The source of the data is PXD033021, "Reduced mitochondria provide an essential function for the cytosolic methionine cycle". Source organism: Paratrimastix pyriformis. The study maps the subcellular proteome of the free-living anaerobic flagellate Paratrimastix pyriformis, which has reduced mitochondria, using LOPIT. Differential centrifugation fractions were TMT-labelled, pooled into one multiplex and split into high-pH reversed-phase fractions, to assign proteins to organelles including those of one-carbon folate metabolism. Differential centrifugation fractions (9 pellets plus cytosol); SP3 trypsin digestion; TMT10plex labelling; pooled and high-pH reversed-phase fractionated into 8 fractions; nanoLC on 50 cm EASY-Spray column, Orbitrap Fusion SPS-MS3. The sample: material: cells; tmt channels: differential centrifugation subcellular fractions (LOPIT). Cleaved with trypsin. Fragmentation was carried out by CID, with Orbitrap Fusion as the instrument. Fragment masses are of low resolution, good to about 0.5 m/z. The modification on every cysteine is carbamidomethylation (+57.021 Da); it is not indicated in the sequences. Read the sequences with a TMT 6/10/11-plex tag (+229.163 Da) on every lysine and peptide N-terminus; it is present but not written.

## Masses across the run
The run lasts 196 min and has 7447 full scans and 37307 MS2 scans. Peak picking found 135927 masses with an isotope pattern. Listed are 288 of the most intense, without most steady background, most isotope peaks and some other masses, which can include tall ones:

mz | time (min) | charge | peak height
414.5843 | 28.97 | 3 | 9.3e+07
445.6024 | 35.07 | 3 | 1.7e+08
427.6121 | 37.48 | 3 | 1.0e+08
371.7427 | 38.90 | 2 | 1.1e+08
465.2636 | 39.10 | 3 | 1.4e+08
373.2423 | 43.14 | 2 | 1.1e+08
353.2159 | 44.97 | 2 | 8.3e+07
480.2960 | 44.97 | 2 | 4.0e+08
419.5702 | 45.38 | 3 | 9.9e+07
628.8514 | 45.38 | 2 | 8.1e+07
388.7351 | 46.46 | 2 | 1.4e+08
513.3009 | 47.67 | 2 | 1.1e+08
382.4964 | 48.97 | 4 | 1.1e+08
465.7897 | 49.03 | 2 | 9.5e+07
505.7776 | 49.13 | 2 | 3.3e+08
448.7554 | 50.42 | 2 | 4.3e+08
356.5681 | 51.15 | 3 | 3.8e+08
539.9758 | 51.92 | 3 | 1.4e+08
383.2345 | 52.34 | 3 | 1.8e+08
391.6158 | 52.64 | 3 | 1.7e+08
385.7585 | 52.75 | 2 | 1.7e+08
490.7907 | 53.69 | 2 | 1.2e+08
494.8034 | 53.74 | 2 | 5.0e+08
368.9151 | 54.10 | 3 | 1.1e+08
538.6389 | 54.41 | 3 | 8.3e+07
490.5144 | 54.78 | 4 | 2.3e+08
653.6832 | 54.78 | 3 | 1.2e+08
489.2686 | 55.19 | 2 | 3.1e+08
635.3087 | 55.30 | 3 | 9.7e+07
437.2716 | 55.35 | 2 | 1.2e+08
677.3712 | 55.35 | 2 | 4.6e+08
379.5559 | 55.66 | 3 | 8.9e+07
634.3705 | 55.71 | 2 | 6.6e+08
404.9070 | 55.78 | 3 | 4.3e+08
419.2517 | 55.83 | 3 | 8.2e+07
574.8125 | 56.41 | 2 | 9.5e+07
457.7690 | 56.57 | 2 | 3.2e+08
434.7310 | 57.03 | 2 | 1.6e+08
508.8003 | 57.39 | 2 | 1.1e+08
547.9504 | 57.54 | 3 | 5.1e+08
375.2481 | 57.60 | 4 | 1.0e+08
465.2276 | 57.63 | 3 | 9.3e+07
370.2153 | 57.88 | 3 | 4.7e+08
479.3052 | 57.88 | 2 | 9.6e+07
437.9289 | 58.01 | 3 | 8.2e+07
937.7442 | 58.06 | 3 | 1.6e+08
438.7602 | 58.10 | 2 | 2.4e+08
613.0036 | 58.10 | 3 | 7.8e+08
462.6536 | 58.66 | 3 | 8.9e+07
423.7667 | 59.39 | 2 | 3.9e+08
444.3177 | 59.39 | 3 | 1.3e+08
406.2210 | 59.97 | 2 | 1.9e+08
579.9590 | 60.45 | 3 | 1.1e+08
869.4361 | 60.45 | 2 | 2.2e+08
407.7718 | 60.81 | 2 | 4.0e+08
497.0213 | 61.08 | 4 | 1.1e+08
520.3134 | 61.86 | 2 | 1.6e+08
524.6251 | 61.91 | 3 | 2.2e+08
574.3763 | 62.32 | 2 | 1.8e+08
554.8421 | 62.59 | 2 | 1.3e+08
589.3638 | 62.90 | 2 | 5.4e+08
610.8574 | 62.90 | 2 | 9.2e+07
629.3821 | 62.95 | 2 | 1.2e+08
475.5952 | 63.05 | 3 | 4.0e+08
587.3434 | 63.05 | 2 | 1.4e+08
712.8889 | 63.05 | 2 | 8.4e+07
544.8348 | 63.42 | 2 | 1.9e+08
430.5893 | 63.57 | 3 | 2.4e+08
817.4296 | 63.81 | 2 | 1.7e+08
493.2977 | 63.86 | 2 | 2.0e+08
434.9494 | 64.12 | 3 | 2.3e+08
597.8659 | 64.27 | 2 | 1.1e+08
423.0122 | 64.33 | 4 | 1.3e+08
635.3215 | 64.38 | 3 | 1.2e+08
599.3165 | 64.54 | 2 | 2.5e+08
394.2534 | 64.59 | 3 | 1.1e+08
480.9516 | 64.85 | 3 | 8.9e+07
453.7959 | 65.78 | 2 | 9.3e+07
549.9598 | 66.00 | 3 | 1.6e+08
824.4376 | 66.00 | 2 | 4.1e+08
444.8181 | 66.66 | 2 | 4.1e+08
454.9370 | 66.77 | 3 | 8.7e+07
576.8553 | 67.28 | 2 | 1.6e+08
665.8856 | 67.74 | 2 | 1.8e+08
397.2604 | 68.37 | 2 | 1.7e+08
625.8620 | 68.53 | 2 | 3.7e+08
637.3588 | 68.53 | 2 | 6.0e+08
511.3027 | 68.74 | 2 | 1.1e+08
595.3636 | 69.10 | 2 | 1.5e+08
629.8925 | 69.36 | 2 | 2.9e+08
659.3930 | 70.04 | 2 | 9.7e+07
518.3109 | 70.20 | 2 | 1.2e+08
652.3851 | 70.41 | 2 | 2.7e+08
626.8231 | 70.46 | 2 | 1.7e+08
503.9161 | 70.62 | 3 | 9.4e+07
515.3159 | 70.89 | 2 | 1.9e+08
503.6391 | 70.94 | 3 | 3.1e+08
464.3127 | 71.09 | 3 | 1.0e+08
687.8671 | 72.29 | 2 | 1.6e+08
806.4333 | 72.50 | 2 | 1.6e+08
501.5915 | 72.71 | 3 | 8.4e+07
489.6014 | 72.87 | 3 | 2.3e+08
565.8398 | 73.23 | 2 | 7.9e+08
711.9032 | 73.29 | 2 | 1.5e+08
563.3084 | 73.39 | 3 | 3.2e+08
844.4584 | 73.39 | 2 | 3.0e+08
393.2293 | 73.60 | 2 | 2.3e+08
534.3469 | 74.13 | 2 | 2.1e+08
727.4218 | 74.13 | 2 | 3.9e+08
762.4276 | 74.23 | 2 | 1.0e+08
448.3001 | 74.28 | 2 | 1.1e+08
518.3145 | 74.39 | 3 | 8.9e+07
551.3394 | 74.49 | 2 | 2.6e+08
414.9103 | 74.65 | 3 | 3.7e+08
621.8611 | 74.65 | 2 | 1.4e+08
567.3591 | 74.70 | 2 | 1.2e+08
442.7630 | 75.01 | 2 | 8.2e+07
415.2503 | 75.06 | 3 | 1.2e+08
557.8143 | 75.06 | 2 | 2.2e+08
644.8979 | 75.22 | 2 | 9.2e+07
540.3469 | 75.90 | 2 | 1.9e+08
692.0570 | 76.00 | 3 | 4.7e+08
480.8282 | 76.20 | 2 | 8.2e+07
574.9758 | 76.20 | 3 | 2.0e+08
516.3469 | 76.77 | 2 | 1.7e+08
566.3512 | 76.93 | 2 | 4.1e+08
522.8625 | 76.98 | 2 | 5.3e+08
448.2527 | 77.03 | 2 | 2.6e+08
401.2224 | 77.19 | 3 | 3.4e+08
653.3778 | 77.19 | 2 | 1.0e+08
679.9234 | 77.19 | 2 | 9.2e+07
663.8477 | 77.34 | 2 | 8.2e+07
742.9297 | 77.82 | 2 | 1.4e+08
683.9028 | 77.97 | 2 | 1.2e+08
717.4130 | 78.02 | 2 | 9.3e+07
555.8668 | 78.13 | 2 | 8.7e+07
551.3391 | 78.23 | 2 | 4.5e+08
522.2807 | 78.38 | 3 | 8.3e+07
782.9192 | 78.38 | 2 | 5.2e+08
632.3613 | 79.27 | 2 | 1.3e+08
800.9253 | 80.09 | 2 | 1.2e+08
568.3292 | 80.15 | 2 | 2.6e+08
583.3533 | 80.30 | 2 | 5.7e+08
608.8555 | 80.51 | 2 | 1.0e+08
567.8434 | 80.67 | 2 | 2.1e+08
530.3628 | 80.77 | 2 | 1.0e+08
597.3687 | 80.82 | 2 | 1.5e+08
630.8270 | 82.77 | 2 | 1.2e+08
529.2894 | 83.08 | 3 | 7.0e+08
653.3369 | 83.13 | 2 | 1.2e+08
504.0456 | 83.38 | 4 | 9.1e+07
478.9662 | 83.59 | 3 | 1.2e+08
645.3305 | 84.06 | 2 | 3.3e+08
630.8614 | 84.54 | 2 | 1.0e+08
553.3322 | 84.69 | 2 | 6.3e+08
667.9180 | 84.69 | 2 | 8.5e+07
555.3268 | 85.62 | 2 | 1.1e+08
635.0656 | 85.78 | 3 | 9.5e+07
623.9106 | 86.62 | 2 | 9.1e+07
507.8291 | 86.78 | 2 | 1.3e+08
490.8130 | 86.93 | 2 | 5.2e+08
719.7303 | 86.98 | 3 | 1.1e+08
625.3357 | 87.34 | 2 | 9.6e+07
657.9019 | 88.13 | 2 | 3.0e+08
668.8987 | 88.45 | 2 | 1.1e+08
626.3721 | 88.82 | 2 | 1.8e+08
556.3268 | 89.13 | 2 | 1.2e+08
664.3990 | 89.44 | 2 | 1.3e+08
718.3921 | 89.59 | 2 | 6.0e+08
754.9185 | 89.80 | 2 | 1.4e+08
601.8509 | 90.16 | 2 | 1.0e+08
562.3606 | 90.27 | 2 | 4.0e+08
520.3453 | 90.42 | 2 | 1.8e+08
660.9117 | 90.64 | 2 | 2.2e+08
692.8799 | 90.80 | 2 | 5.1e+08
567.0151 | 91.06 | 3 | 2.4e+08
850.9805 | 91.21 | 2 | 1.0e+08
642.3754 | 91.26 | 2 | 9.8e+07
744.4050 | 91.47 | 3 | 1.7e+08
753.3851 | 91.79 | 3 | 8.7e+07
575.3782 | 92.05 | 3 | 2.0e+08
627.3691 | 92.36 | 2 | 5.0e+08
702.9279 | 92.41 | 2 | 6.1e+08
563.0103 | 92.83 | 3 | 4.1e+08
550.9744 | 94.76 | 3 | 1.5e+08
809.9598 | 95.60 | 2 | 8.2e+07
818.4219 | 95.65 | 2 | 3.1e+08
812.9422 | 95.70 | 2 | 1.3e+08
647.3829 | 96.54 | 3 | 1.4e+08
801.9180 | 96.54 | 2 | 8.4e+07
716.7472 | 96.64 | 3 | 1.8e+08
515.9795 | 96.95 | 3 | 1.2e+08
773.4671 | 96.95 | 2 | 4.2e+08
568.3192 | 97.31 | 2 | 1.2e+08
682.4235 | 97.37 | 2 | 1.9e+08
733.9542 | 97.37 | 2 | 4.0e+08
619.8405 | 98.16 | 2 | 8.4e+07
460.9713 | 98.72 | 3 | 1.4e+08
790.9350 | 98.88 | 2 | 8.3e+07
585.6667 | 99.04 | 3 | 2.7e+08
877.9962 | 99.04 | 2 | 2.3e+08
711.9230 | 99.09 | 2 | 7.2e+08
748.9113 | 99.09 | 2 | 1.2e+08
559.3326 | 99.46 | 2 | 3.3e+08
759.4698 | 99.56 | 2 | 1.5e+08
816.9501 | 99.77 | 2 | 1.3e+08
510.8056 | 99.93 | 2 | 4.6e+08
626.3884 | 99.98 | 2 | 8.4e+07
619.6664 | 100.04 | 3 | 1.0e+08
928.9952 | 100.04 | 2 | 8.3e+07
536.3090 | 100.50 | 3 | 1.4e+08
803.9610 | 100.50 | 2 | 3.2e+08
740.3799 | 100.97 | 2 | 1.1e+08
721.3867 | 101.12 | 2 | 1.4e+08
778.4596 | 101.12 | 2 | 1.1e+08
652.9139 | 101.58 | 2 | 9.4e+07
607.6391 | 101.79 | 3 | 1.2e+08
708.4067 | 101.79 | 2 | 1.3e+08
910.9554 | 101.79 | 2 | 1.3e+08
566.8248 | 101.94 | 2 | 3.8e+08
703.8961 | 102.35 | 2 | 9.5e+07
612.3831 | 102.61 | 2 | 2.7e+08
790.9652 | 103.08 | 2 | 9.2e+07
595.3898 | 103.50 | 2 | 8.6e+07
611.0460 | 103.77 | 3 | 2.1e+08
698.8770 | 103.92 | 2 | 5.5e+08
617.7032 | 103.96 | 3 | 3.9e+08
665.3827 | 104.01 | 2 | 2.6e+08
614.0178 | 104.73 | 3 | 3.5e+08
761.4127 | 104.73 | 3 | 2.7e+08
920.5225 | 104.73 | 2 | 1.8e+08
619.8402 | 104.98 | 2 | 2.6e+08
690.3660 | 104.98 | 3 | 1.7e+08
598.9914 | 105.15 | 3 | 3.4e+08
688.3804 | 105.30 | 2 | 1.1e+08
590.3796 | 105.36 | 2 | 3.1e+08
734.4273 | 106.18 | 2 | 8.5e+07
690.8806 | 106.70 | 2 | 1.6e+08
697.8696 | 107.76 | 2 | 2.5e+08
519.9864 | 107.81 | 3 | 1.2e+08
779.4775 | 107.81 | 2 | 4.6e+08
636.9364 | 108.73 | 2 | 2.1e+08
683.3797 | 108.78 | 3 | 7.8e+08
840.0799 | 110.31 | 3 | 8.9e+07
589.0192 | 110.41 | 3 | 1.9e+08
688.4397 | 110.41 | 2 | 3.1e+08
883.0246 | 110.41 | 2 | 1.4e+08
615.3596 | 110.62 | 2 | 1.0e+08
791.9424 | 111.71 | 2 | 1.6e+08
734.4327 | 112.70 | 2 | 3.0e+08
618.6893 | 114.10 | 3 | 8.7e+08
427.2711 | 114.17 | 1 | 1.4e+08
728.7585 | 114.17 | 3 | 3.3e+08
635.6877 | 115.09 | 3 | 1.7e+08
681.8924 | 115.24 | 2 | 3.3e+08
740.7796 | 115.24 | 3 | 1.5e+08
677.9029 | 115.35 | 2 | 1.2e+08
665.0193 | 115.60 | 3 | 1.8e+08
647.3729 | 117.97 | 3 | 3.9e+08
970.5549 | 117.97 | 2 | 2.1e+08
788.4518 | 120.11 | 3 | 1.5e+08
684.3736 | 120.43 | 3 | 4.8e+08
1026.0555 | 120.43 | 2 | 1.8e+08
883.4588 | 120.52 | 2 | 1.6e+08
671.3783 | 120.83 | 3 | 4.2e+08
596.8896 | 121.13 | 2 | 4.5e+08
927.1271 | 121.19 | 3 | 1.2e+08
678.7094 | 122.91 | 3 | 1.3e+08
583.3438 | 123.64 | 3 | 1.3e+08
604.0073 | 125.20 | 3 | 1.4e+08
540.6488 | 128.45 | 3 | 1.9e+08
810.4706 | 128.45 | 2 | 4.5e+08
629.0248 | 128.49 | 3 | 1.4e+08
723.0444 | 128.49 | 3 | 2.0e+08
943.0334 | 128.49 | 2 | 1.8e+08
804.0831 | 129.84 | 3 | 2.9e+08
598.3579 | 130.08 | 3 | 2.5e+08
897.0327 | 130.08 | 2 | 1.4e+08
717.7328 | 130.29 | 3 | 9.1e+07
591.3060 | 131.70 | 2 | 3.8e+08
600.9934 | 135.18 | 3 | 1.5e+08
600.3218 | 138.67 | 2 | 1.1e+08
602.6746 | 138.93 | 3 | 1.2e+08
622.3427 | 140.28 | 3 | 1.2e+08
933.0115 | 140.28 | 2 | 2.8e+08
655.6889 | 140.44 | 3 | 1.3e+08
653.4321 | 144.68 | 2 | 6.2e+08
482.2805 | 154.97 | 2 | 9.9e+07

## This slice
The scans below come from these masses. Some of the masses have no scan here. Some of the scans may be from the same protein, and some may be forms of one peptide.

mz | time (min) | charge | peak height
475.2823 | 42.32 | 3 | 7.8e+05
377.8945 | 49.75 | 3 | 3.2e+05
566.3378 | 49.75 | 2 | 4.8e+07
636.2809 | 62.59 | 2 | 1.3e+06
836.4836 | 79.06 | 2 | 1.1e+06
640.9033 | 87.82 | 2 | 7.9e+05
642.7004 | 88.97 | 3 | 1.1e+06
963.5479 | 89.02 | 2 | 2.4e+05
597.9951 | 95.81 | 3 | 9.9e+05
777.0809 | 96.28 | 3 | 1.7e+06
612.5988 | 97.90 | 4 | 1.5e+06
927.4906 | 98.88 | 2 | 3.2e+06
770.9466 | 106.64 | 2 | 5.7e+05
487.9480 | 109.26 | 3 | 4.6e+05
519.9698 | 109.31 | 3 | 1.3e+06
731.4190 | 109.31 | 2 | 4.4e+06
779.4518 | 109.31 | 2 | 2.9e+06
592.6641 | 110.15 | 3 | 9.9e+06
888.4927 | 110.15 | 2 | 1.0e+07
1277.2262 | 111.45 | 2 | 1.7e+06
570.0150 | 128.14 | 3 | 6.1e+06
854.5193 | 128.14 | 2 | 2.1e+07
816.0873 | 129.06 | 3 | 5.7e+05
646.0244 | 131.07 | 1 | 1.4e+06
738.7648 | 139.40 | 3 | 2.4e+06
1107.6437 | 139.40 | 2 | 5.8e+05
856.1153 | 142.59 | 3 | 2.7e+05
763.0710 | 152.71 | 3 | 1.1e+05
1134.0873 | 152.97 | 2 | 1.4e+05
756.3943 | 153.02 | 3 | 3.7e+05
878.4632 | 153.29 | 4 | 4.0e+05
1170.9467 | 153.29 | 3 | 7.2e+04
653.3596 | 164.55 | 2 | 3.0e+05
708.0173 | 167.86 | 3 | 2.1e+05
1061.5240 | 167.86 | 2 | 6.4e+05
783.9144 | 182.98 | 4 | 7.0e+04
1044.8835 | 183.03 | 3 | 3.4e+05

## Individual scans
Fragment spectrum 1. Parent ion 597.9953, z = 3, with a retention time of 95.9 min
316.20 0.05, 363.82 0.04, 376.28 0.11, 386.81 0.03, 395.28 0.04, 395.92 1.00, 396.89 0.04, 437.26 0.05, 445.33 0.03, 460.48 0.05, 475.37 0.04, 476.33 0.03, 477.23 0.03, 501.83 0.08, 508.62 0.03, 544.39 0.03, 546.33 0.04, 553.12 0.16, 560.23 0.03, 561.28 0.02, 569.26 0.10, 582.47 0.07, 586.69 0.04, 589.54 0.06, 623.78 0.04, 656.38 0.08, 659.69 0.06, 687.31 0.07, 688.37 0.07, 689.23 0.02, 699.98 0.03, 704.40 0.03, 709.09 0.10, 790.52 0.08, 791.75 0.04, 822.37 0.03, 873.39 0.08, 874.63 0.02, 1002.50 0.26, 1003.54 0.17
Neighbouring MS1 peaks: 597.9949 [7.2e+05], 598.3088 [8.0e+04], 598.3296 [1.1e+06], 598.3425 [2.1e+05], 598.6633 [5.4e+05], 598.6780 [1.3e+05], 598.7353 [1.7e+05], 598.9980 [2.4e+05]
Best candidate: SQEIWEPM[Oxidation]AVK
Confidence in the match: 0.99
Other contenders: nothing close
From: T-complex protein 1 subunit gamma (PAPYR_254, A0ABQ8UV95)
Peak labels: 376.28 y1 | 475.37 y2 | 790.52 y5 | 395.92 y5^2 | 460.48 y6^2 | 553.12 y7^2 | 445.33 b2 | 687.31 b4 | 873.39 b5 | 437.26 b5^2 | 1002.50 b6 | 501.83 b6^2 | 623.78 b8^2 | 709.09 b10^2 | 1003.54 b6 M+1

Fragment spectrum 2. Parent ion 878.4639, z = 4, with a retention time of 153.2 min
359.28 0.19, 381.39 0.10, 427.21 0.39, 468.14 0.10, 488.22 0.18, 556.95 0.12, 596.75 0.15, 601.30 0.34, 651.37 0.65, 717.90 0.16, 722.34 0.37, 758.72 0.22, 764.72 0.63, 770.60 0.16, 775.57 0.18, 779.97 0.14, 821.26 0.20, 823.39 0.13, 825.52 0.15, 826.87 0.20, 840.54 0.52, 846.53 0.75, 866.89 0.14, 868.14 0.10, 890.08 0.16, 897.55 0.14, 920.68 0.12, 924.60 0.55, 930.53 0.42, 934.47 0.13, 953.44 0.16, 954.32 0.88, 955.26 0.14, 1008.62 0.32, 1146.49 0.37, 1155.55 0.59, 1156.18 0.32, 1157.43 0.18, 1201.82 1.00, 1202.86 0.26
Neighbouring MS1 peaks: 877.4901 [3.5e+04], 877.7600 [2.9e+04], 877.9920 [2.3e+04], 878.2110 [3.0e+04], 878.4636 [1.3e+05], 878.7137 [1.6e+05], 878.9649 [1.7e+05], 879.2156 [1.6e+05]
Best candidate: DYIELAEELEQESSSKPIAVVAYEPSR
Confidence in the match: 0.90
Other contenders: nothing close
From: TmcB/TmcC TPR repeats domain-containing protein (PAPYR_1365, A0ABQ8UZF1)
Peak labels: 359.28 y3 | 488.22 y4 | 651.37 y5 | 722.34 y6 | 821.26 y7 | 920.68 y8 | 1201.82 y11 | 601.30 y11^2 | 779.97 y12^2 | 823.39 y13^2 | 866.89 y14^2 | 934.47 b6 | 717.90 b10^2 | 890.08 b13^2 | 1155.55 b16^2 | 924.60 b14-H2O^2 | 1202.86 y11 M+1

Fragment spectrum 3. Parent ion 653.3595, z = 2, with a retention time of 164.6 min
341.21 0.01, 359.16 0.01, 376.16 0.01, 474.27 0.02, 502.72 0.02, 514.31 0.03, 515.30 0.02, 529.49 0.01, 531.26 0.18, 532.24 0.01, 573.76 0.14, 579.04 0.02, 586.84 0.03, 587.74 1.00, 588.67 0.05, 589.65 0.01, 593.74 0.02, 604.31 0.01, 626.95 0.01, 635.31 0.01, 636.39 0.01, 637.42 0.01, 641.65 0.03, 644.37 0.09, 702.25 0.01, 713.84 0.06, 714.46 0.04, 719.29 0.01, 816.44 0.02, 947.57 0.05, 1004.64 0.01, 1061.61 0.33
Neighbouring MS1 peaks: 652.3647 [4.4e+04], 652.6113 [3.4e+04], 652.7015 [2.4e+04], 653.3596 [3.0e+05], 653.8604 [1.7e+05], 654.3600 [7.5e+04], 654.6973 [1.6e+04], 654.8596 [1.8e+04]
Best candidate: MLIDNMGGIL
Confidence in the match: 0.99
Other contenders: nothing close
From: T-complex protein 1 subunit gamma (PAPYR_254, A0ABQ8UV95)
Peak labels: 474.27 b2 | 587.74 b3 | 816.44 b5 | 947.57 b6 | 1061.61 b8 | 644.37 p-H2O^2 | 588.67 b3 M+1

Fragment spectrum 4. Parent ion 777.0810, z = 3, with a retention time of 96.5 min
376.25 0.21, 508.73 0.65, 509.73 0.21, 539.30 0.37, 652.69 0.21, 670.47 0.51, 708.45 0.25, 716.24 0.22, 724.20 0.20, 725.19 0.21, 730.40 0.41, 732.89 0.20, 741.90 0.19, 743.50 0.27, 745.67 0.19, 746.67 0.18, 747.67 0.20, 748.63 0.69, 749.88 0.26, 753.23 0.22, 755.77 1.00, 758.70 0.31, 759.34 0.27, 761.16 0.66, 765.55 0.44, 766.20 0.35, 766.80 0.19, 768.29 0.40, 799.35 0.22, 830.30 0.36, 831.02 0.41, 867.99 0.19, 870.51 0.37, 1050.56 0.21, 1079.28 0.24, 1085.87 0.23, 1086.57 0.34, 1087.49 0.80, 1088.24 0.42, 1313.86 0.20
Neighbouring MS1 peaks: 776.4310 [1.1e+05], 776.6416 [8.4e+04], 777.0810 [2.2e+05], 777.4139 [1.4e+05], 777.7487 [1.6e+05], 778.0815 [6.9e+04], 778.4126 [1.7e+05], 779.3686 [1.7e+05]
Best candidate: TFARPVDVTNEAEMYK
Confidence in the match: 0.90
Other contenders: nothing close
From: T-complex protein 1 subunit gamma (PAPYR_254, A0ABQ8UV95)
Peak labels: 376.25 y1 | 539.30 y2 | 670.47 y3 | 799.35 y4 | 870.51 y5 | 1313.86 y9 | 508.73 b7^2 | 730.40 b11^2 | 766.20 b12^2 | 830.30 b13^2

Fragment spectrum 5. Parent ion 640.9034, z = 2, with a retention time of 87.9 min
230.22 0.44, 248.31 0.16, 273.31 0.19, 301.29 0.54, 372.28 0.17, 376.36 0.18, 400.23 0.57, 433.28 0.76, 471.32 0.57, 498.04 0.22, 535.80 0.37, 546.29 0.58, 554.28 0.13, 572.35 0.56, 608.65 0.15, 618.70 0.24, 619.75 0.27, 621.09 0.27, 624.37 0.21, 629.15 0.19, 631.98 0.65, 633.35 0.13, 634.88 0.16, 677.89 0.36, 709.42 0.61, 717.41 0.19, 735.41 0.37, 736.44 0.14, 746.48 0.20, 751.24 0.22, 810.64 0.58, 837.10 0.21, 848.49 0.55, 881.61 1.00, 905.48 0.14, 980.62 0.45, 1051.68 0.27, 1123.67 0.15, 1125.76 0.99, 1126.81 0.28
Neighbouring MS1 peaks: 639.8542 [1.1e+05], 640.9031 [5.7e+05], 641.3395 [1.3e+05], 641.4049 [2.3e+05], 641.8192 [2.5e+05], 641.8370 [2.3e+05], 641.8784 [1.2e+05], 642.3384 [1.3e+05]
Best candidate: AVATYLGK
Confidence in the match: 0.99
Other contenders: nothing close
From: T-complex protein 1 subunit gamma (PAPYR_254, A0ABQ8UV95)
Peak labels: 376.36 y1 | 433.28 y2 | 546.29 y3 | 709.42 y4 | 810.64 y5 | 881.61 y6 | 980.62 y7 | 301.29 b1 | 400.23 b2 | 471.32 b3 | 572.35 b4 | 735.41 b5 | 848.49 b6 | 905.48 b7 | 554.28 b4-H2O | 717.41 b5-H2O | 273.31 a1 | 372.28 a2 | 631.98 p-H2O^2 | 736.44 b5 M+1

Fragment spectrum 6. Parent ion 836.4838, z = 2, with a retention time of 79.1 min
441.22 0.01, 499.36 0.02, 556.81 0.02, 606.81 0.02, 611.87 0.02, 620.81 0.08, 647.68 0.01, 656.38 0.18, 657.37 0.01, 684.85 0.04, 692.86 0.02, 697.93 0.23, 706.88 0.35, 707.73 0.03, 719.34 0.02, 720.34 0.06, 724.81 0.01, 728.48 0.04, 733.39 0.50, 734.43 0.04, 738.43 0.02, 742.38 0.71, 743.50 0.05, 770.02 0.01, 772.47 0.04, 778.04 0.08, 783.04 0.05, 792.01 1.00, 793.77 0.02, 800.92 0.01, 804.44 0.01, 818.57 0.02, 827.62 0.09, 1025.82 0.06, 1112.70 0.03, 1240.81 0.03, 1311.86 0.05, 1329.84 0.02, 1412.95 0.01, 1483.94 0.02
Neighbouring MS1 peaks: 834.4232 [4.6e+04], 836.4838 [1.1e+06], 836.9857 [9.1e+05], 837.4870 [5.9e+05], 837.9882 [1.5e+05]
Best candidate: LRPAASTVSQATAVA
Confidence in the match: 0.99
Other contenders: nothing close
From: TmcB/TmcC TPR repeats domain-containing protein (PAPYR_1365, A0ABQ8UZF1)
Peak labels: 1025.82 b8 | 1112.70 b9 | 1240.81 b10 | 1311.86 b11 | 1412.95 b12 | 706.88 b12^2 | 1483.94 b13 | 742.38 b13^2 | 792.01 b14^2 | 728.48 y8-H2O | 697.93 b12-H2O^2 | 656.38 b11^2 or y14-H2O^2 | 827.62 p-H2O^2

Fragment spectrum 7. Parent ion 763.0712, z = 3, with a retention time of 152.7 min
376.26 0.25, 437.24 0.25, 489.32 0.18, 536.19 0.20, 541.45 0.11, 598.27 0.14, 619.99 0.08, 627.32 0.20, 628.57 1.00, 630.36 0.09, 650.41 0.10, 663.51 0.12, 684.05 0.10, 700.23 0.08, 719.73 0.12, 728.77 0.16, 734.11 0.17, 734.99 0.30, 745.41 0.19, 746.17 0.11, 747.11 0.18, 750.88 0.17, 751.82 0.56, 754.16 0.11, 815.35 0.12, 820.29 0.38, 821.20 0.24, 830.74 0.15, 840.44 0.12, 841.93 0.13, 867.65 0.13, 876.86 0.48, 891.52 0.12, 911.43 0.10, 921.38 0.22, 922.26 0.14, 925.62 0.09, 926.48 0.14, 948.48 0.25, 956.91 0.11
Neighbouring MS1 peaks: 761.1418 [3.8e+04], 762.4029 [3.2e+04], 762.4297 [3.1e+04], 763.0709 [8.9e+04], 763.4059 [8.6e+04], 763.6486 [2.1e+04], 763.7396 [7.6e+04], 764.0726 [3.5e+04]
Best candidate: GELVPWGLDGLTGNIVDM[Oxidation]R
Confidence in the match: 0.90
Other contenders: nothing close
From: T-complex protein 1 subunit gamma (PAPYR_254, A0ABQ8UV95)
Peak labels: 437.24 y3 | 536.19 y4 | 820.29 y7 | 921.38 y8 | 830.74 y15^2 | 628.57 b4 | 911.43 b6 | 627.32 b10^2 | 684.05 b11^2 | 876.86 b15^2 | 867.65 b15-H2O^2 | 821.20 y7 M+1 | 922.26 y8 M+1

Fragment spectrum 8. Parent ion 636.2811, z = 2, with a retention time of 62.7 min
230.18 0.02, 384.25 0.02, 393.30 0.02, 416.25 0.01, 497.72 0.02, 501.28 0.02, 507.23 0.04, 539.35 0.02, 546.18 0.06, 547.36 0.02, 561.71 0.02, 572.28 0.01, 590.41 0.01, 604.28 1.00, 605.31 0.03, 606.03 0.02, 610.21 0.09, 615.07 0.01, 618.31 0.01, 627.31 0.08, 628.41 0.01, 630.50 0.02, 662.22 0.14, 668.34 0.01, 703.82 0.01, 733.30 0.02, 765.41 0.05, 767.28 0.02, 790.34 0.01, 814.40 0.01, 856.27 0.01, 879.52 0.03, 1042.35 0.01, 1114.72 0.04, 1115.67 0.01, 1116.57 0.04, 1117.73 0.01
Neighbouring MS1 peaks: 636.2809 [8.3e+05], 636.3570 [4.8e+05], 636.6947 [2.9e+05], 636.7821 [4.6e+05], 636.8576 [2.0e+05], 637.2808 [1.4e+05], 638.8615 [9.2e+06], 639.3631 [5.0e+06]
Best candidate: WMDQM[Oxidation]CR
Confidence in the match: 0.90
Other contenders: nothing close
From: T-complex protein 1 subunit gamma (PAPYR_254, A0ABQ8UV95)
Peak labels: 610.21 y4 | 662.22 b3 | 627.31 p-H2O^2

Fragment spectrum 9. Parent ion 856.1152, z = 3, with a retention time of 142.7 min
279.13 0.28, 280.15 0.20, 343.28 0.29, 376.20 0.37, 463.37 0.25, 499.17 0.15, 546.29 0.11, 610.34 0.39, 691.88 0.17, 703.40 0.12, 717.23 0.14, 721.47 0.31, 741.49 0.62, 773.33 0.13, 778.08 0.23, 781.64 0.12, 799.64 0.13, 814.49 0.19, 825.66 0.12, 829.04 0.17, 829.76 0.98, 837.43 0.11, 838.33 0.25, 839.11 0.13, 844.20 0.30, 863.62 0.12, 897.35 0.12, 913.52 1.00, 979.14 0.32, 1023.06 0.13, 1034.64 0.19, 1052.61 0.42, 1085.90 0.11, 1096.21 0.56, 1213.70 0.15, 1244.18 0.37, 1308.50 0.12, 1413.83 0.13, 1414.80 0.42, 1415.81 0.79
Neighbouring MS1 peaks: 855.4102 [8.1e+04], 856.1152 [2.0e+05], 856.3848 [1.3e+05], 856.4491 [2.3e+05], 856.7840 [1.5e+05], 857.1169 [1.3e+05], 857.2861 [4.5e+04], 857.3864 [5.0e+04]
Best candidate: IPGGEIEQCEVLDGVMFSK
Confidence in the match: 0.90
Other contenders: nothing close
From: T-complex protein 1 subunit gamma (PAPYR_254, A0ABQ8UV95)
Peak labels: 376.20 y1 | 463.37 y2 | 610.34 y3 | 741.49 y4 | 343.28 b1 | 1213.70 b9 | 721.47 b11^2 | 778.08 b12^2 | 913.52 b15^2 | 979.14 b16^2 | 1052.61 b17^2 | 1096.21 b18^2

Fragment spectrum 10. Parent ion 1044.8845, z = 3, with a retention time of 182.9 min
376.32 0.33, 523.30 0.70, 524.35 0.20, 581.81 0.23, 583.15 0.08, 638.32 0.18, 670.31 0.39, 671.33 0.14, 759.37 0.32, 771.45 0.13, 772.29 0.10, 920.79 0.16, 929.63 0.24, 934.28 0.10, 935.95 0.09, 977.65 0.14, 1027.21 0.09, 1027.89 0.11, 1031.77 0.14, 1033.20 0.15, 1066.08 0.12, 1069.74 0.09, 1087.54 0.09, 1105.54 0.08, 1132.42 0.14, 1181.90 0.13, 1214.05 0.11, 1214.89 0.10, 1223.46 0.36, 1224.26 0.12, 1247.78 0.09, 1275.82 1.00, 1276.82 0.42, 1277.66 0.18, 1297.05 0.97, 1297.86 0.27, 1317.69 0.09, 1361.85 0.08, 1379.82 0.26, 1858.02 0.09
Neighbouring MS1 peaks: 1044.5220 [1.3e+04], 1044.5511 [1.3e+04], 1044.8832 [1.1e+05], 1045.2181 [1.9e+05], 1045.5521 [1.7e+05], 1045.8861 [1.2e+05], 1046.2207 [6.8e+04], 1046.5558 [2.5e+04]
Best candidate: GANTSVFAQGIPIDATLDEMTTFFK
Confidence in the match: 0.90
Other contenders: nothing close
From: Transcription elongation factor (PAPYR_3573, A0ABQ8ULX8)
Peak labels: 376.32 y1 | 523.30 y2 | 670.31 y3 | 771.45 y4 | 1132.42 y7 | 1247.78 y8 | 1858.02 y14 | 929.63 y14^2 | 759.37 b6 | 1105.54 b9 | 581.81 b10^2 | 1275.82 b11 | 638.32 b11^2 | 1181.90 b21^2 | 1069.74 y17-H2O^2 | 1087.54 b9-H2O | 1223.46 b22-H2O^2 | 1297.05 b23-H2O^2 | 524.35 y2 M+1 | 671.33 y3 M+1 | 1276.82 b11 M+1

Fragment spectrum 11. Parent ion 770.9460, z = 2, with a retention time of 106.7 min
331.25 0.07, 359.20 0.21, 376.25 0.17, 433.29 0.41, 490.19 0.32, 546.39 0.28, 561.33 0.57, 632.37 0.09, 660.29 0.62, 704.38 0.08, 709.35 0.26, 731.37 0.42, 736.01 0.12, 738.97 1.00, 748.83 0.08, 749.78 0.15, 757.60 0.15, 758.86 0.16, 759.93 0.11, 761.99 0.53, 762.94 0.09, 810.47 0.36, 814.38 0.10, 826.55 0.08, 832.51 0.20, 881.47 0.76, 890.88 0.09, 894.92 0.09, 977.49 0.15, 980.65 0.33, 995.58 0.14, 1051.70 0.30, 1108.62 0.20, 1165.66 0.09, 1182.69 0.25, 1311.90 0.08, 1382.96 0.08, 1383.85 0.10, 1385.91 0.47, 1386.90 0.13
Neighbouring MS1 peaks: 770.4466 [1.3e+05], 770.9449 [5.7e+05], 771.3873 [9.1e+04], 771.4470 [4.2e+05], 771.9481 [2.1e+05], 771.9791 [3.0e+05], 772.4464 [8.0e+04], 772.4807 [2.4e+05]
Compared with scan 5, this peptide measures about 260.09 Da heavier. Shared peaks include that scan's y1, y2, y3, y4, y5, y6 and y7. Moved by the same mass: scan 5's b1 to 561.33 (b3 here), b2 to 660.29 (b4 here), b3 to 731.37 (b5 here), b4 to 832.51 (b6 here), b5 to 995.58 (b7 here).
Best candidate: EMAVATYLGK
Confidence in the match: 0.99
Other contenders: nothing close
From: T-complex protein 1 subunit gamma (PAPYR_254, A0ABQ8UV95)
Peak labels: 376.25 y1 | 433.29 y2 | 546.39 y3 | 709.35 y4 | 810.47 y5 | 881.47 y6 | 980.65 y7 | 1051.70 y8 | 1182.69 y9 | 359.20 b1 | 490.19 b2 | 561.33 b3 | 660.29 b4 | 731.37 b5 | 832.51 b6 | 995.58 b7 | 1108.62 b8 | 814.38 b6-H2O | 977.49 b7-H2O | 331.25 a1 | 632.37 a4 | 1165.66 b9 or y9-NH3 | 761.99 p-H2O^2

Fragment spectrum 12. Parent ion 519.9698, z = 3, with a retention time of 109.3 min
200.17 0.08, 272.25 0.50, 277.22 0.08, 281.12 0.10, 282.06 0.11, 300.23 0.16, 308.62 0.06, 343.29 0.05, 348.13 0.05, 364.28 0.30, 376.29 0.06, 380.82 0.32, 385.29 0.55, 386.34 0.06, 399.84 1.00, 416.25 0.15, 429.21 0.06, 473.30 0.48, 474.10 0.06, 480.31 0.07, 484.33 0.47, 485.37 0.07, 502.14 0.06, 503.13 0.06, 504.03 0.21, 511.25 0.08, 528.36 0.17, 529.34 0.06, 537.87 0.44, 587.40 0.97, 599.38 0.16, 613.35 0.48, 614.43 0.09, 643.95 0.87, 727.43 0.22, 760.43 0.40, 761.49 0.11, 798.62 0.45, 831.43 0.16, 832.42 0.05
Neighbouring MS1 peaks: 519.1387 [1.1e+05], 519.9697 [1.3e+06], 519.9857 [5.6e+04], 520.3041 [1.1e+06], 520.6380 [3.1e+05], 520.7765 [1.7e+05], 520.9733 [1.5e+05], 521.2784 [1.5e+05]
Best candidate: QAVAQAFEVIPR
Confidence in the match: 0.99
Other contenders: nothing close
From: T-complex protein 1 subunit gamma (PAPYR_254, A0ABQ8UV95)
Peak labels: 272.25 y2 | 385.29 y3 | 484.33 y4 | 613.35 y5 | 760.43 y6 | 380.82 y6^2 | 831.43 y7 | 416.25 y7^2 | 480.31 y8^2 | 429.21 b2 | 528.36 b3 | 599.38 b4 | 300.23 b4^2 | 727.43 b5 | 798.62 b6 | 399.84 b6^2 | 473.30 b7^2 | 537.87 b8^2 | 587.40 b9^2 | 643.95 b10^2 | 511.25 b3-NH3 | 386.34 y3 M+1 | 485.37 y4 M+1 | 529.34 b3 M+1 | 614.43 y5 M+1 | 761.49 y6 M+1 | 832.42 y7 M+1

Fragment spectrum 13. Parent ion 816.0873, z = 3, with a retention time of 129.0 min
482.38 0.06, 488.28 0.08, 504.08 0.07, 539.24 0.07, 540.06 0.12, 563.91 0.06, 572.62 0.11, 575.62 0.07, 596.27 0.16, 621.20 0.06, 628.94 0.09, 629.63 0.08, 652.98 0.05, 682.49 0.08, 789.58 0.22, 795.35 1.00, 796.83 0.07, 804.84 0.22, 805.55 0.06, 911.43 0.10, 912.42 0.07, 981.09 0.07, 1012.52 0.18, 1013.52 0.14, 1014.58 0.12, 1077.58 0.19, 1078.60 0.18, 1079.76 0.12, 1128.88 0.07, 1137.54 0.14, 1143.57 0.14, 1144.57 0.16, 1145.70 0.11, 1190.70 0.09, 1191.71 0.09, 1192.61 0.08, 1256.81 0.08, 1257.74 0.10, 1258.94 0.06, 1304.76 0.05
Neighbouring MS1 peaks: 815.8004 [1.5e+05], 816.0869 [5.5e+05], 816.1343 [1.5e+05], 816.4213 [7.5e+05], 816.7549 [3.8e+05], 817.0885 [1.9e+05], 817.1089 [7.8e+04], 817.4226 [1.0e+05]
Best candidate: MLIDNM[Oxidation]GGILMTNDGHSILR
Confidence in the match: 0.50
Other contenders: M[Oxidation]LIDNMGGILMTNDGHSILR, 0.40
The doubt is over which residue is modified.
From: T-complex protein 1 subunit gamma (PAPYR_254, A0ABQ8UV95)
Peak labels for the leading candidate: 488.28 y4 | 682.49 y6 | 1012.52 y9 | 1143.57 y10 | 572.62 y10^2 | 1256.81 y11 | 628.94 y11^2 | 482.38 b6^2 | 1077.58 b8 | 1190.70 b9 | 911.43 y8 or b15^2 | 1013.52 y9 M+1

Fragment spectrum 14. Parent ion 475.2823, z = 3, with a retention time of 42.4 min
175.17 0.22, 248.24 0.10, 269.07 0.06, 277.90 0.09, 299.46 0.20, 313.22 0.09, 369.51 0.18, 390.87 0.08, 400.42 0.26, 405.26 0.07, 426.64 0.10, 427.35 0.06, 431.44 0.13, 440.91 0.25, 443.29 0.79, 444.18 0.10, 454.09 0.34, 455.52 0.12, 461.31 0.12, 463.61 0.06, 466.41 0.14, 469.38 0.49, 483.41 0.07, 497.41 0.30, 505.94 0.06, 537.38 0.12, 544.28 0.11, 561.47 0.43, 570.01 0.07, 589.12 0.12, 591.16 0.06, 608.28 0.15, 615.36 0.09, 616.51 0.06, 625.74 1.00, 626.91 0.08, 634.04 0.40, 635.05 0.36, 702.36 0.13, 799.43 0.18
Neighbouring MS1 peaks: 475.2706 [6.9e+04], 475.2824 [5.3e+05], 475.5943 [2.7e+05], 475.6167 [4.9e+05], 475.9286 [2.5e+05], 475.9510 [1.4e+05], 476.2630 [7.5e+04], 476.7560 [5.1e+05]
Best candidate: RPAAPSALQQR
Confidence in the match: 0.99
Other contenders: nothing close
From: Transcription elongation factor (PAPYR_3573, A0ABQ8ULX8)
Peak labels: 175.17 y1 | 431.44 y3 | 544.28 y4 | 615.36 y5 | 702.36 y6 | 799.43 y7 | 400.42 y7^2 | 483.41 b2 | 277.90 b3^2 | 313.22 b4^2 | 405.26 b6^2 | 440.91 b7^2 | 497.41 b8^2 | 561.47 b9^2 | 625.74 b10^2 | 466.41 b2-NH3 | 537.38 b3-NH3 | 469.38 p-H2O^3

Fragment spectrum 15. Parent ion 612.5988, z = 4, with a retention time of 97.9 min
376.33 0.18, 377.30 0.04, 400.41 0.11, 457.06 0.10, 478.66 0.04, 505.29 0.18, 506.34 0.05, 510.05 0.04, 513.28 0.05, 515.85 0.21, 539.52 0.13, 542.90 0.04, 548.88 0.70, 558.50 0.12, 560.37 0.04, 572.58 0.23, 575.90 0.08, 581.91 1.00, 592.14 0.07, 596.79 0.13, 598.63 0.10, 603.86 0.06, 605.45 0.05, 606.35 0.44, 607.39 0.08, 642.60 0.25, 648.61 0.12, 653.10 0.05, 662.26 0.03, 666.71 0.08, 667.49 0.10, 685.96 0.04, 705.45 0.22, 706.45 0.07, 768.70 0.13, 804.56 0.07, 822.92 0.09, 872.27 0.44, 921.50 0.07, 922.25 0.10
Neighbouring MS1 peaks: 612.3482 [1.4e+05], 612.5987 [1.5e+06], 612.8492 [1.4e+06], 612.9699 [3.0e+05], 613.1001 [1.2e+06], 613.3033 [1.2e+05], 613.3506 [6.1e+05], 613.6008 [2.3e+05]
Best candidate: AM[Oxidation]VDHILAVHPDVVVTEK
Confidence in the match: 0.99
Other contenders: nothing close
From: T-complex protein 1 subunit gamma (PAPYR_254, A0ABQ8UV95)
Peak labels: 376.33 y1 | 505.29 y2 | 606.35 y3 | 705.45 y4 | 804.56 y5 | 558.50 y8^2 | 768.70 y12^2 | 662.26 b4 | 400.41 b5^2 | 457.06 b6^2 | 513.28 b7^2 | 598.63 b9^2 | 515.85 b12^3 | 822.92 b13^2 | 872.27 b14^2 | 581.91 b14^3 | 921.50 b15^2 | 648.61 b16^3 | 548.88 b8^2 or b13^3 | 377.30 y1 M+1 | 506.34 y2 M+1 | 607.39 y3 M+1 | 706.45 y4 M+1

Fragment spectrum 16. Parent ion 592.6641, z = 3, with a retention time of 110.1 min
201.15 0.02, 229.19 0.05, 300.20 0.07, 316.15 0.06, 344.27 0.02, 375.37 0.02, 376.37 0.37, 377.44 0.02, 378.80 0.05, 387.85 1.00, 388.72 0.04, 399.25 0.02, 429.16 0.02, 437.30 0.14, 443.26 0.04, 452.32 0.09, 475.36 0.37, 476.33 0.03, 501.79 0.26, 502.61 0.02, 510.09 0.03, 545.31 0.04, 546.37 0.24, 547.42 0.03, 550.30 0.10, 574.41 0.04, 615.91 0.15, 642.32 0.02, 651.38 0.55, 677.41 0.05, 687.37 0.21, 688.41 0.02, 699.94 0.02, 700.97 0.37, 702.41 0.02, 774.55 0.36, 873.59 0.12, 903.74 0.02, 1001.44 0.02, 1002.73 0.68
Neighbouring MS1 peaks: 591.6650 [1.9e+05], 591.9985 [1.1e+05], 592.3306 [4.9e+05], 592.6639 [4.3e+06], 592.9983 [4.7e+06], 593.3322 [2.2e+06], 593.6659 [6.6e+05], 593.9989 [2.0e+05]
Relative to scan 1, the neutral mass is about 15.99 Da lighter. Shared peaks include that scan's b4, b5, b5^2, b6, b6^2, y1 and y2. Moved by the same mass, divided by the ion's charge: that scan's b8^2 to 615.91, b10^2 to 700.97, y5 to 774.55, y5^2 to 387.85, y6^2 to 452.32.
Best candidate: SQEIWEPMAVK
Confidence in the match: 0.99
Other contenders: nothing close
From: T-complex protein 1 subunit gamma (PAPYR_254, A0ABQ8UV95)
Peak labels: 376.37 y1 | 475.36 y2 | 677.41 y4 | 774.55 y5 | 387.85 y5^2 | 452.32 y6^2 | 545.31 y7^2 | 574.41 b3 | 687.37 b4 | 873.59 b5 | 437.30 b5^2 | 1002.73 b6 | 501.79 b6^2 | 550.30 b7^2 | 615.91 b8^2 | 651.38 b9^2 | 700.97 b10^2 | 443.26 y6-H2O^2 | 546.37 y3 or a3 | 377.44 y1 M+1 | 476.33 y2 M+1 | 688.41 b4 M+1

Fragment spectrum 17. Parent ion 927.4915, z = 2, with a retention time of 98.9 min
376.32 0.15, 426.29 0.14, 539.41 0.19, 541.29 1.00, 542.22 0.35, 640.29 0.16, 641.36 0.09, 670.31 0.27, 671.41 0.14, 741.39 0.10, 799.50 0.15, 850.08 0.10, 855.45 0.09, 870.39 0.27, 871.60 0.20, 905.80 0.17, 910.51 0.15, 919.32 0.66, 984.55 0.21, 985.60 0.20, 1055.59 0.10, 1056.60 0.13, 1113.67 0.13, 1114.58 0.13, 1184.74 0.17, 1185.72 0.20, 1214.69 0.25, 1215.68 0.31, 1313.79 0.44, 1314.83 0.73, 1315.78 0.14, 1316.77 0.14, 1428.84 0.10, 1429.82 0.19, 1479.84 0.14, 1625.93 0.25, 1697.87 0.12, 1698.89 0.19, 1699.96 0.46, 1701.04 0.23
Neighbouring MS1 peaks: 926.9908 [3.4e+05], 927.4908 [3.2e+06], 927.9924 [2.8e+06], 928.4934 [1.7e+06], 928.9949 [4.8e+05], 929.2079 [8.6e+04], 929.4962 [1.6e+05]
Relative to scan 4, this peptide measures about 475.25 Da lighter. The peaks in common include scan 4's y1, y2, y3, y4, y5 and y9.
Best candidate: PVDVTNEAEMYK
Confidence in the match: 0.99
Other contenders: nothing close
From: T-complex protein 1 subunit gamma (PAPYR_254, A0ABQ8UV95)
Peak labels: 376.32 y1 | 539.41 y2 | 670.31 y3 | 799.50 y4 | 870.39 y5 | 1113.67 y7 | 1214.69 y8 | 1313.79 y9 | 1428.84 y10 | 426.29 b2 | 541.29 b3 | 640.29 b4 | 741.39 b5 | 855.45 b6 | 984.55 b7 | 1055.59 b8 | 1184.74 b9 | 542.22 b3 M+1 | 671.41 y3 M+1

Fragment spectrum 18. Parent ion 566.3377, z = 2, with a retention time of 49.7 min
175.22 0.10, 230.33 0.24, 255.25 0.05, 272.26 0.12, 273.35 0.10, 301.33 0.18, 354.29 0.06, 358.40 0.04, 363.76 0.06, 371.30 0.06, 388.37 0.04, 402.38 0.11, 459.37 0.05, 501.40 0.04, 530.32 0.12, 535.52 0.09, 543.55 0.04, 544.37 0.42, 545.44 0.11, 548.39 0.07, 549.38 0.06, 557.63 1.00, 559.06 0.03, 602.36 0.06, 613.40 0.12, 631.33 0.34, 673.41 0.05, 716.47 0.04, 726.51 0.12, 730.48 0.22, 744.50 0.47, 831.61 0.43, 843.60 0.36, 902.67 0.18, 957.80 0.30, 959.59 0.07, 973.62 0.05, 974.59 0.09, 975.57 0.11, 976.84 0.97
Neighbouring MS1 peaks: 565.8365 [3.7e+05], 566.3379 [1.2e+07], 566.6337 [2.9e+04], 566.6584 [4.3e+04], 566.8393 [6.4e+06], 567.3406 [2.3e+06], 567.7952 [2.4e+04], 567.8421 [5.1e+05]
Best candidate: ATGATIVNR
Confidence in the match: 0.99
Other contenders: nothing close
From: T-complex protein 1 subunit gamma (PAPYR_254, A0ABQ8UV95)
Peak labels: 175.22 y1 | 388.37 y3 | 501.40 y4 | 602.36 y5 | 673.41 y6 | 730.48 y7 | 831.61 y8 | 301.33 b1 | 402.38 b2 | 459.37 b3 | 530.32 b4 | 631.33 b5 | 744.50 b6 | 843.60 b7 | 272.26 y2-NH3 | 371.30 y3-NH3 | 613.40 b5-H2O | 726.51 b6-H2O | 716.47 a6 | 557.63 p-H2O^2

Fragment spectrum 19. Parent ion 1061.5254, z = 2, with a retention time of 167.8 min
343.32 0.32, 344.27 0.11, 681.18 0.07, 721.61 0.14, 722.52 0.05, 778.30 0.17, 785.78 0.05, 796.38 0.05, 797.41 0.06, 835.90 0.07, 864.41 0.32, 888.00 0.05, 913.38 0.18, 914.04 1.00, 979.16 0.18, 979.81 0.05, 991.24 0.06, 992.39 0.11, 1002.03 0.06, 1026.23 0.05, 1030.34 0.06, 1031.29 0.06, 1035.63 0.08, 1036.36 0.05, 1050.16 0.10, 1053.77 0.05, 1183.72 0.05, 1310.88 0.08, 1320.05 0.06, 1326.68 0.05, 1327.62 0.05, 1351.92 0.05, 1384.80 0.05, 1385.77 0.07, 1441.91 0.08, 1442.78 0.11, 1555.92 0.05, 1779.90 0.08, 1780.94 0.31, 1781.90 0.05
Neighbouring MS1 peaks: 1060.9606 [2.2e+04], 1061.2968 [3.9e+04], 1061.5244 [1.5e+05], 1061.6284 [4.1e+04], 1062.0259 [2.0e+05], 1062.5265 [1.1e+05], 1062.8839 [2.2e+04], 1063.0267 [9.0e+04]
Best candidate: IPGGEIEQCEVLDGVMF
Confidence in the match: 0.90
Other contenders: nothing close
From: T-complex protein 1 subunit gamma (PAPYR_254, A0ABQ8UV95)
Peak labels: 681.18 y6 | 1326.68 y11 | 1779.90 y16 | 343.32 b1 | 796.38 b6 | 1053.77 b8 | 1441.91 b11 | 778.30 b6-H2O | 1035.63 b8-H2O

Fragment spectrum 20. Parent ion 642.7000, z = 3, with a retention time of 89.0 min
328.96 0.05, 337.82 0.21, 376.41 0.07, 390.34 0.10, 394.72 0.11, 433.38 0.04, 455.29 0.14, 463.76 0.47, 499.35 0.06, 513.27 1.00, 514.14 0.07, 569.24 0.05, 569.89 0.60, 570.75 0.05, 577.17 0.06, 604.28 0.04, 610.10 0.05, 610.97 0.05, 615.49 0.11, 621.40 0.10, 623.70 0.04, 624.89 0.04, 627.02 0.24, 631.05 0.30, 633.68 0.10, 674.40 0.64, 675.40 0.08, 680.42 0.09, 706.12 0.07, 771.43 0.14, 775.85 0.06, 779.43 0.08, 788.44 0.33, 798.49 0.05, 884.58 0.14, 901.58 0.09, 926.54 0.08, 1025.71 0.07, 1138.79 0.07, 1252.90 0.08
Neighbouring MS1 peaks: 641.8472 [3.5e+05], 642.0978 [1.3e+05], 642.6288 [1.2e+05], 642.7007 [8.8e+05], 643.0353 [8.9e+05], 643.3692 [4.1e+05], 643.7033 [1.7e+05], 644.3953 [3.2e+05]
Best candidate: GPAPQVM[Oxidation]VLNPNSK
Confidence in the match: 0.99
Other contenders: nothing close
From: T-complex protein 1 subunit gamma (PAPYR_254, A0ABQ8UV95)
Peak labels: 376.41 y1 | 674.40 y4 | 337.82 y4^2 | 788.44 y5 | 394.72 y5^2 | 901.58 y6 | 455.29 b3 | 680.42 b5 | 779.43 b6 | 390.34 b6^2 | 926.54 b7 | 463.76 b7^2 | 1025.71 b8 | 513.27 b8^2 | 1138.79 b9 | 569.89 b9^2 | 1252.90 b10 | 627.02 b10^2 | 775.85 b13^2 | 771.43 y5-NH3 | 884.58 y6-NH3

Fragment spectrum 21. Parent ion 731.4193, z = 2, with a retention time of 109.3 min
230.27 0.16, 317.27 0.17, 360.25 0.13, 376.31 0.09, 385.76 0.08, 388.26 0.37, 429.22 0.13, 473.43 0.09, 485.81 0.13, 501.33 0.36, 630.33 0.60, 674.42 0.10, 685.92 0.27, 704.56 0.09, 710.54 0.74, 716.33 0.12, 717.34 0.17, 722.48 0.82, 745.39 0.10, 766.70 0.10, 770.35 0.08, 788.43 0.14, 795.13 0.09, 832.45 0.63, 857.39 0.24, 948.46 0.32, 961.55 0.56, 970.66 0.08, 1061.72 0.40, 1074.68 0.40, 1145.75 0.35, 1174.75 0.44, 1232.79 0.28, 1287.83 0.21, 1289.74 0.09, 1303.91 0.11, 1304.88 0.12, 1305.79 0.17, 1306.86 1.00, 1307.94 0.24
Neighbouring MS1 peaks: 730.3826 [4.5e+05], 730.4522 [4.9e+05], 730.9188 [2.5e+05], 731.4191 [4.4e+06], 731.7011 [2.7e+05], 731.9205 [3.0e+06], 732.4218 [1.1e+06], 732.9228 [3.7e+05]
Best candidate: SAIESACLLLR
Confidence in the match: 0.99
Other contenders: nothing close
From: T-complex protein 1 subunit gamma (PAPYR_254, A0ABQ8UV95)
Peak labels: 674.42 y5 | 745.39 y6 | 832.45 y7 | 961.55 y8 | 1074.68 y9 | 1145.75 y10 | 317.27 b1 | 388.26 b2 | 501.33 b3 | 630.33 b4 | 717.34 b5 | 788.43 b6 | 948.46 b7 | 1061.72 b8 | 1174.75 b9 | 1287.83 b10 | 770.35 b6-H2O | 360.25 a2 | 473.43 a3 | 722.48 p-H2O^2

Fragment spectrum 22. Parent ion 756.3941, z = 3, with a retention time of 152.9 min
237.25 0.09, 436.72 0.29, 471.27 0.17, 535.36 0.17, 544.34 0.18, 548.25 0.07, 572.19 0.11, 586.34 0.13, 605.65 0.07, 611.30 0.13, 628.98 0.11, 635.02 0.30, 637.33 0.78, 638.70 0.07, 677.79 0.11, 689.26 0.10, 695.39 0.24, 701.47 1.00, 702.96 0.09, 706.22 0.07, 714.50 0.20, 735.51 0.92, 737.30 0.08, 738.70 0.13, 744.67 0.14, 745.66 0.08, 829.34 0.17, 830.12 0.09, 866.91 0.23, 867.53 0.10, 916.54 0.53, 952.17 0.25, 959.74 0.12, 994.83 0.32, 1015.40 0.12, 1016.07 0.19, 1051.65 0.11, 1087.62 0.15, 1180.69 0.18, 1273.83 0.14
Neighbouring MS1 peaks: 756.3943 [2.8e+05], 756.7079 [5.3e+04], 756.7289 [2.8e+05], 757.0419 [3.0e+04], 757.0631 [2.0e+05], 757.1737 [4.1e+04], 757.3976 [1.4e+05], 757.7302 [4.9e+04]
Best candidate: AATIQGTSQWPYQAVAQAF
Confidence in the match: 0.90
Other contenders: nothing close
From: T-complex protein 1 subunit gamma (PAPYR_254, A0ABQ8UV95)
Peak labels: 237.25 y2 | 535.36 y5 | 994.83 y9 | 1180.69 y10 | 586.34 b4 | 714.50 b5 | 959.74 b8 | 1087.62 b9 | 544.34 b9^2 | 1273.83 b10 | 637.33 b10^2 | 866.91 b14^2 | 916.54 b15^2 | 952.17 b16^2 | 1016.07 b17^2 | 1051.65 b18^2

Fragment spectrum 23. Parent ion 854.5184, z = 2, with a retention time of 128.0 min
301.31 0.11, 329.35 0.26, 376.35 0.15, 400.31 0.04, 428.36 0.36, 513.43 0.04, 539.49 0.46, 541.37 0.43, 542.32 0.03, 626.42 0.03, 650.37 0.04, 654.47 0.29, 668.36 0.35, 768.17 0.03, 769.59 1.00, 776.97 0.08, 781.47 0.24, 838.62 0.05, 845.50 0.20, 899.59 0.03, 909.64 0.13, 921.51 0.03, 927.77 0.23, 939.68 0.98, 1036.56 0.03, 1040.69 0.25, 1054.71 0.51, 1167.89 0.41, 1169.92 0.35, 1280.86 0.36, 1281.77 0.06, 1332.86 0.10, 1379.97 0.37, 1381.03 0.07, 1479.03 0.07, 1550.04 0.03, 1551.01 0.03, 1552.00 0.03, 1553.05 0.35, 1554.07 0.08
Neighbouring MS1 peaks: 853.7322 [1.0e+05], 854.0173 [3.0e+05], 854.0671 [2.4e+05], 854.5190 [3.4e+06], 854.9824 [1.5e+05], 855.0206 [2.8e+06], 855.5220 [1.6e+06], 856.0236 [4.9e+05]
Best candidate: VVLLDSAIEYK
Confidence in the match: 0.99
Other contenders: nothing close
From: T-complex protein 1 subunit gamma (PAPYR_254, A0ABQ8UV95)
Peak labels: 376.35 y1 | 539.49 y2 | 668.36 y3 | 781.47 y4 | 939.68 y6 | 1054.71 y7 | 1167.89 y8 | 1280.86 y9 | 1379.97 y10 | 329.35 b1 | 428.36 b2 | 541.37 b3 | 654.47 b4 | 769.59 b5 | 927.77 b7 | 1040.69 b8 | 1169.92 b9 | 1332.86 b10 | 650.37 y3-H2O | 921.51 y6-H2O | 1036.56 y7-H2O | 838.62 b6-H2O | 909.64 b7-H2O | 301.31 a1 | 400.31 a2 | 513.43 a3 | 626.42 a4 | 899.59 a7 | 845.50 p-H2O^2 | 542.32 b3 M+1 | 1281.77 y9 M+1 | 1381.03 y10 M+1

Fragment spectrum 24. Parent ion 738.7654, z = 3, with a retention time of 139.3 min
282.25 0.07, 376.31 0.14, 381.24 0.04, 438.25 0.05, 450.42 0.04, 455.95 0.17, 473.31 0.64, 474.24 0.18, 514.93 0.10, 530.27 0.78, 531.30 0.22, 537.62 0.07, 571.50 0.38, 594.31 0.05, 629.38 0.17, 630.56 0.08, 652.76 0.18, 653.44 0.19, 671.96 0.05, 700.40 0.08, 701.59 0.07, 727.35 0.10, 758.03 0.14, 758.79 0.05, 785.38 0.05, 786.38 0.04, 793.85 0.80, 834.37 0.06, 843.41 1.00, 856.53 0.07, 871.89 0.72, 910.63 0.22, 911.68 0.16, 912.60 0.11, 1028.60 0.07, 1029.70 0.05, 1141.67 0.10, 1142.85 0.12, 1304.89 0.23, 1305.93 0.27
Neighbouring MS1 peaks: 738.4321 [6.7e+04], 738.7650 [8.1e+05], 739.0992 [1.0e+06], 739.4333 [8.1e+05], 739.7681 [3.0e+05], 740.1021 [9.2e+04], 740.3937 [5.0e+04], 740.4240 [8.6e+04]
Best candidate: ELAADGIEIYPIAVGPK
Confidence in the match: 0.99
Other contenders: nothing close
From: VWFA domain-containing protein (PAPYR_3525, A0ABQ8USZ3)
Peak labels: 376.31 y1 | 473.31 y2 | 530.27 y3 | 629.38 y4 | 700.40 y5 | 910.63 y7 | 455.95 y7^2 | 537.62 y8^2 | 594.31 y9^2 | 450.42 b7^2 | 1028.60 b8 | 514.93 b8^2 | 1141.67 b9 | 571.50 b9^2 | 652.76 b10^2 | 758.03 b12^2 | 793.85 b13^2 | 843.41 b14^2 | 871.89 y15^2 or b15^2 | 474.24 y2 M+1 | 531.30 y3 M+1 | 630.56 y4 M+1 | 911.68 y7 M+1 | 1029.70 b8 M+1

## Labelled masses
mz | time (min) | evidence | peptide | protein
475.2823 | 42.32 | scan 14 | RPAAPSALQQR | Transcription elongation factor (A0ABQ8ULX8)
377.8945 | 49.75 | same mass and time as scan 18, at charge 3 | ATGATIVNR | T-complex protein 1 subunit gamma (A0ABQ8UV95)
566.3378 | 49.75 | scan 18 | ATGATIVNR | T-complex protein 1 subunit gamma (A0ABQ8UV95)
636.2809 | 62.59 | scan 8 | WMDQM[Oxidation]CR | T-complex protein 1 subunit gamma (A0ABQ8UV95)
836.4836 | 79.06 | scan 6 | LRPAASTVSQATAVA | TmcB/TmcC TPR repeats domain-containing protein (A0ABQ8UZF1)
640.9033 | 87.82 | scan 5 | AVATYLGK | T-complex protein 1 subunit gamma (A0ABQ8UV95)
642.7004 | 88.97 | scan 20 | GPAPQVM[Oxidation]VLNPNSK | T-complex protein 1 subunit gamma (A0ABQ8UV95)
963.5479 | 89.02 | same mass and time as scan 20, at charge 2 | GPAPQVM[Oxidation]VLNPNSK | T-complex protein 1 subunit gamma (A0ABQ8UV95)
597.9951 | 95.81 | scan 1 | SQEIWEPM[Oxidation]AVK | T-complex protein 1 subunit gamma (A0ABQ8UV95)
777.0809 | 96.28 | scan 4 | TFARPVDVTNEAEMYK | T-complex protein 1 subunit gamma (A0ABQ8UV95)
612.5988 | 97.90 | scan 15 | AM[Oxidation]VDHILAVHPDVVVTEK | T-complex protein 1 subunit gamma (A0ABQ8UV95)
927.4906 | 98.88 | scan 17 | PVDVTNEAEMYK | T-complex protein 1 subunit gamma (A0ABQ8UV95)
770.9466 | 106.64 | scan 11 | EMAVATYLGK | T-complex protein 1 subunit gamma (A0ABQ8UV95)
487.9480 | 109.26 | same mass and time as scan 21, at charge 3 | SAIESACLLLR | T-complex protein 1 subunit gamma (A0ABQ8UV95)
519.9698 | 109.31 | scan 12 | QAVAQAFEVIPR | T-complex protein 1 subunit gamma (A0ABQ8UV95)
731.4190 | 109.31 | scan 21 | SAIESACLLLR | T-complex protein 1 subunit gamma (A0ABQ8UV95)
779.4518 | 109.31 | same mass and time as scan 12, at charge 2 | QAVAQAFEVIPR | T-complex protein 1 subunit gamma (A0ABQ8UV95)
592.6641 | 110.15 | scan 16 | SQEIWEPMAVK | T-complex protein 1 subunit gamma (A0ABQ8UV95)
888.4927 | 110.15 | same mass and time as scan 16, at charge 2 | SQEIWEPMAVK | T-complex protein 1 subunit gamma (A0ABQ8UV95)
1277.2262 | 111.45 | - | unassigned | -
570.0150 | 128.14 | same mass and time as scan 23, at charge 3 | VVLLDSAIEYK | T-complex protein 1 subunit gamma (A0ABQ8UV95)
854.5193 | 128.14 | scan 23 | VVLLDSAIEYK | T-complex protein 1 subunit gamma (A0ABQ8UV95)
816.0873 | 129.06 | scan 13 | MLIDNM[Oxidation]GGILMTNDGHSILR (site uncertain) | T-complex protein 1 subunit gamma (A0ABQ8UV95)
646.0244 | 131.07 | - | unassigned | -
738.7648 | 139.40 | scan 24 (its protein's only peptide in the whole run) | ELAADGIEIYPIAVGPK | VWFA domain-containing protein (A0ABQ8USZ3) (rests on one peptide)
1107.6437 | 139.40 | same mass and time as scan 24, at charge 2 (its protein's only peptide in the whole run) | ELAADGIEIYPIAVGPK | VWFA domain-containing protein (A0ABQ8USZ3) (rests on one peptide)
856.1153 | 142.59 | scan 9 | IPGGEIEQCEVLDGVMFSK | T-complex protein 1 subunit gamma (A0ABQ8UV95)
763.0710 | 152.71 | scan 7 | GELVPWGLDGLTGNIVDM[Oxidation]R | T-complex protein 1 subunit gamma (A0ABQ8UV95)
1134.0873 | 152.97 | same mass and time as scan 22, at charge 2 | AATIQGTSQWPYQAVAQAF | T-complex protein 1 subunit gamma (A0ABQ8UV95)
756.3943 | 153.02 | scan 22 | AATIQGTSQWPYQAVAQAF | T-complex protein 1 subunit gamma (A0ABQ8UV95)
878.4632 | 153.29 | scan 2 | DYIELAEELEQESSSKPIAVVAYEPSR | TmcB/TmcC TPR repeats domain-containing protein (A0ABQ8UZF1)
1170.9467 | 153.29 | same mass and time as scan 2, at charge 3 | DYIELAEELEQESSSKPIAVVAYEPSR | TmcB/TmcC TPR repeats domain-containing protein (A0ABQ8UZF1)
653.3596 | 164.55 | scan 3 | MLIDNMGGIL | T-complex protein 1 subunit gamma (A0ABQ8UV95)
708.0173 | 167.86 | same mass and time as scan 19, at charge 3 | IPGGEIEQCEVLDGVMF | T-complex protein 1 subunit gamma (A0ABQ8UV95)
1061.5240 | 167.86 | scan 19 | IPGGEIEQCEVLDGVMF | T-complex protein 1 subunit gamma (A0ABQ8UV95)
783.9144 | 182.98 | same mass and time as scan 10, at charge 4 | GANTSVFAQGIPIDATLDEMTTFFK | Transcription elongation factor (A0ABQ8ULX8)
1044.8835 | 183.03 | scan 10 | GANTSVFAQGIPIDATLDEMTTFFK | Transcription elongation factor (A0ABQ8ULX8)

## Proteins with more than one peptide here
- Scans 1, 3, 4, 5, 7, 8, 9, 11, 12, 13, 15, 16, 17, 18, 19, 20, 21, 22 and 23: 18 peptides of T-complex protein 1 subunit gamma (PAPYR_254, A0ABQ8UV95). These scans cover residues 4-17, 51-70, 141-156, 170-176, 215-233, 249-259, 288-305, 337-345, 426-435, 437-460, 488-517 and 523-533 of its 564 residues.
- Scans 2 and 6: 2 peptides of TmcB/TmcC TPR repeats domain-containing protein (PAPYR_1365, A0ABQ8UZF1). These scans cover residues 790-816 and 1819-1833 of its 1833 residues.
- Scans 10 and 14: 2 peptides of Transcription elongation factor (PAPYR_3573, A0ABQ8ULX8). These scans cover residues 89-113 and 434-444 of its 593 residues.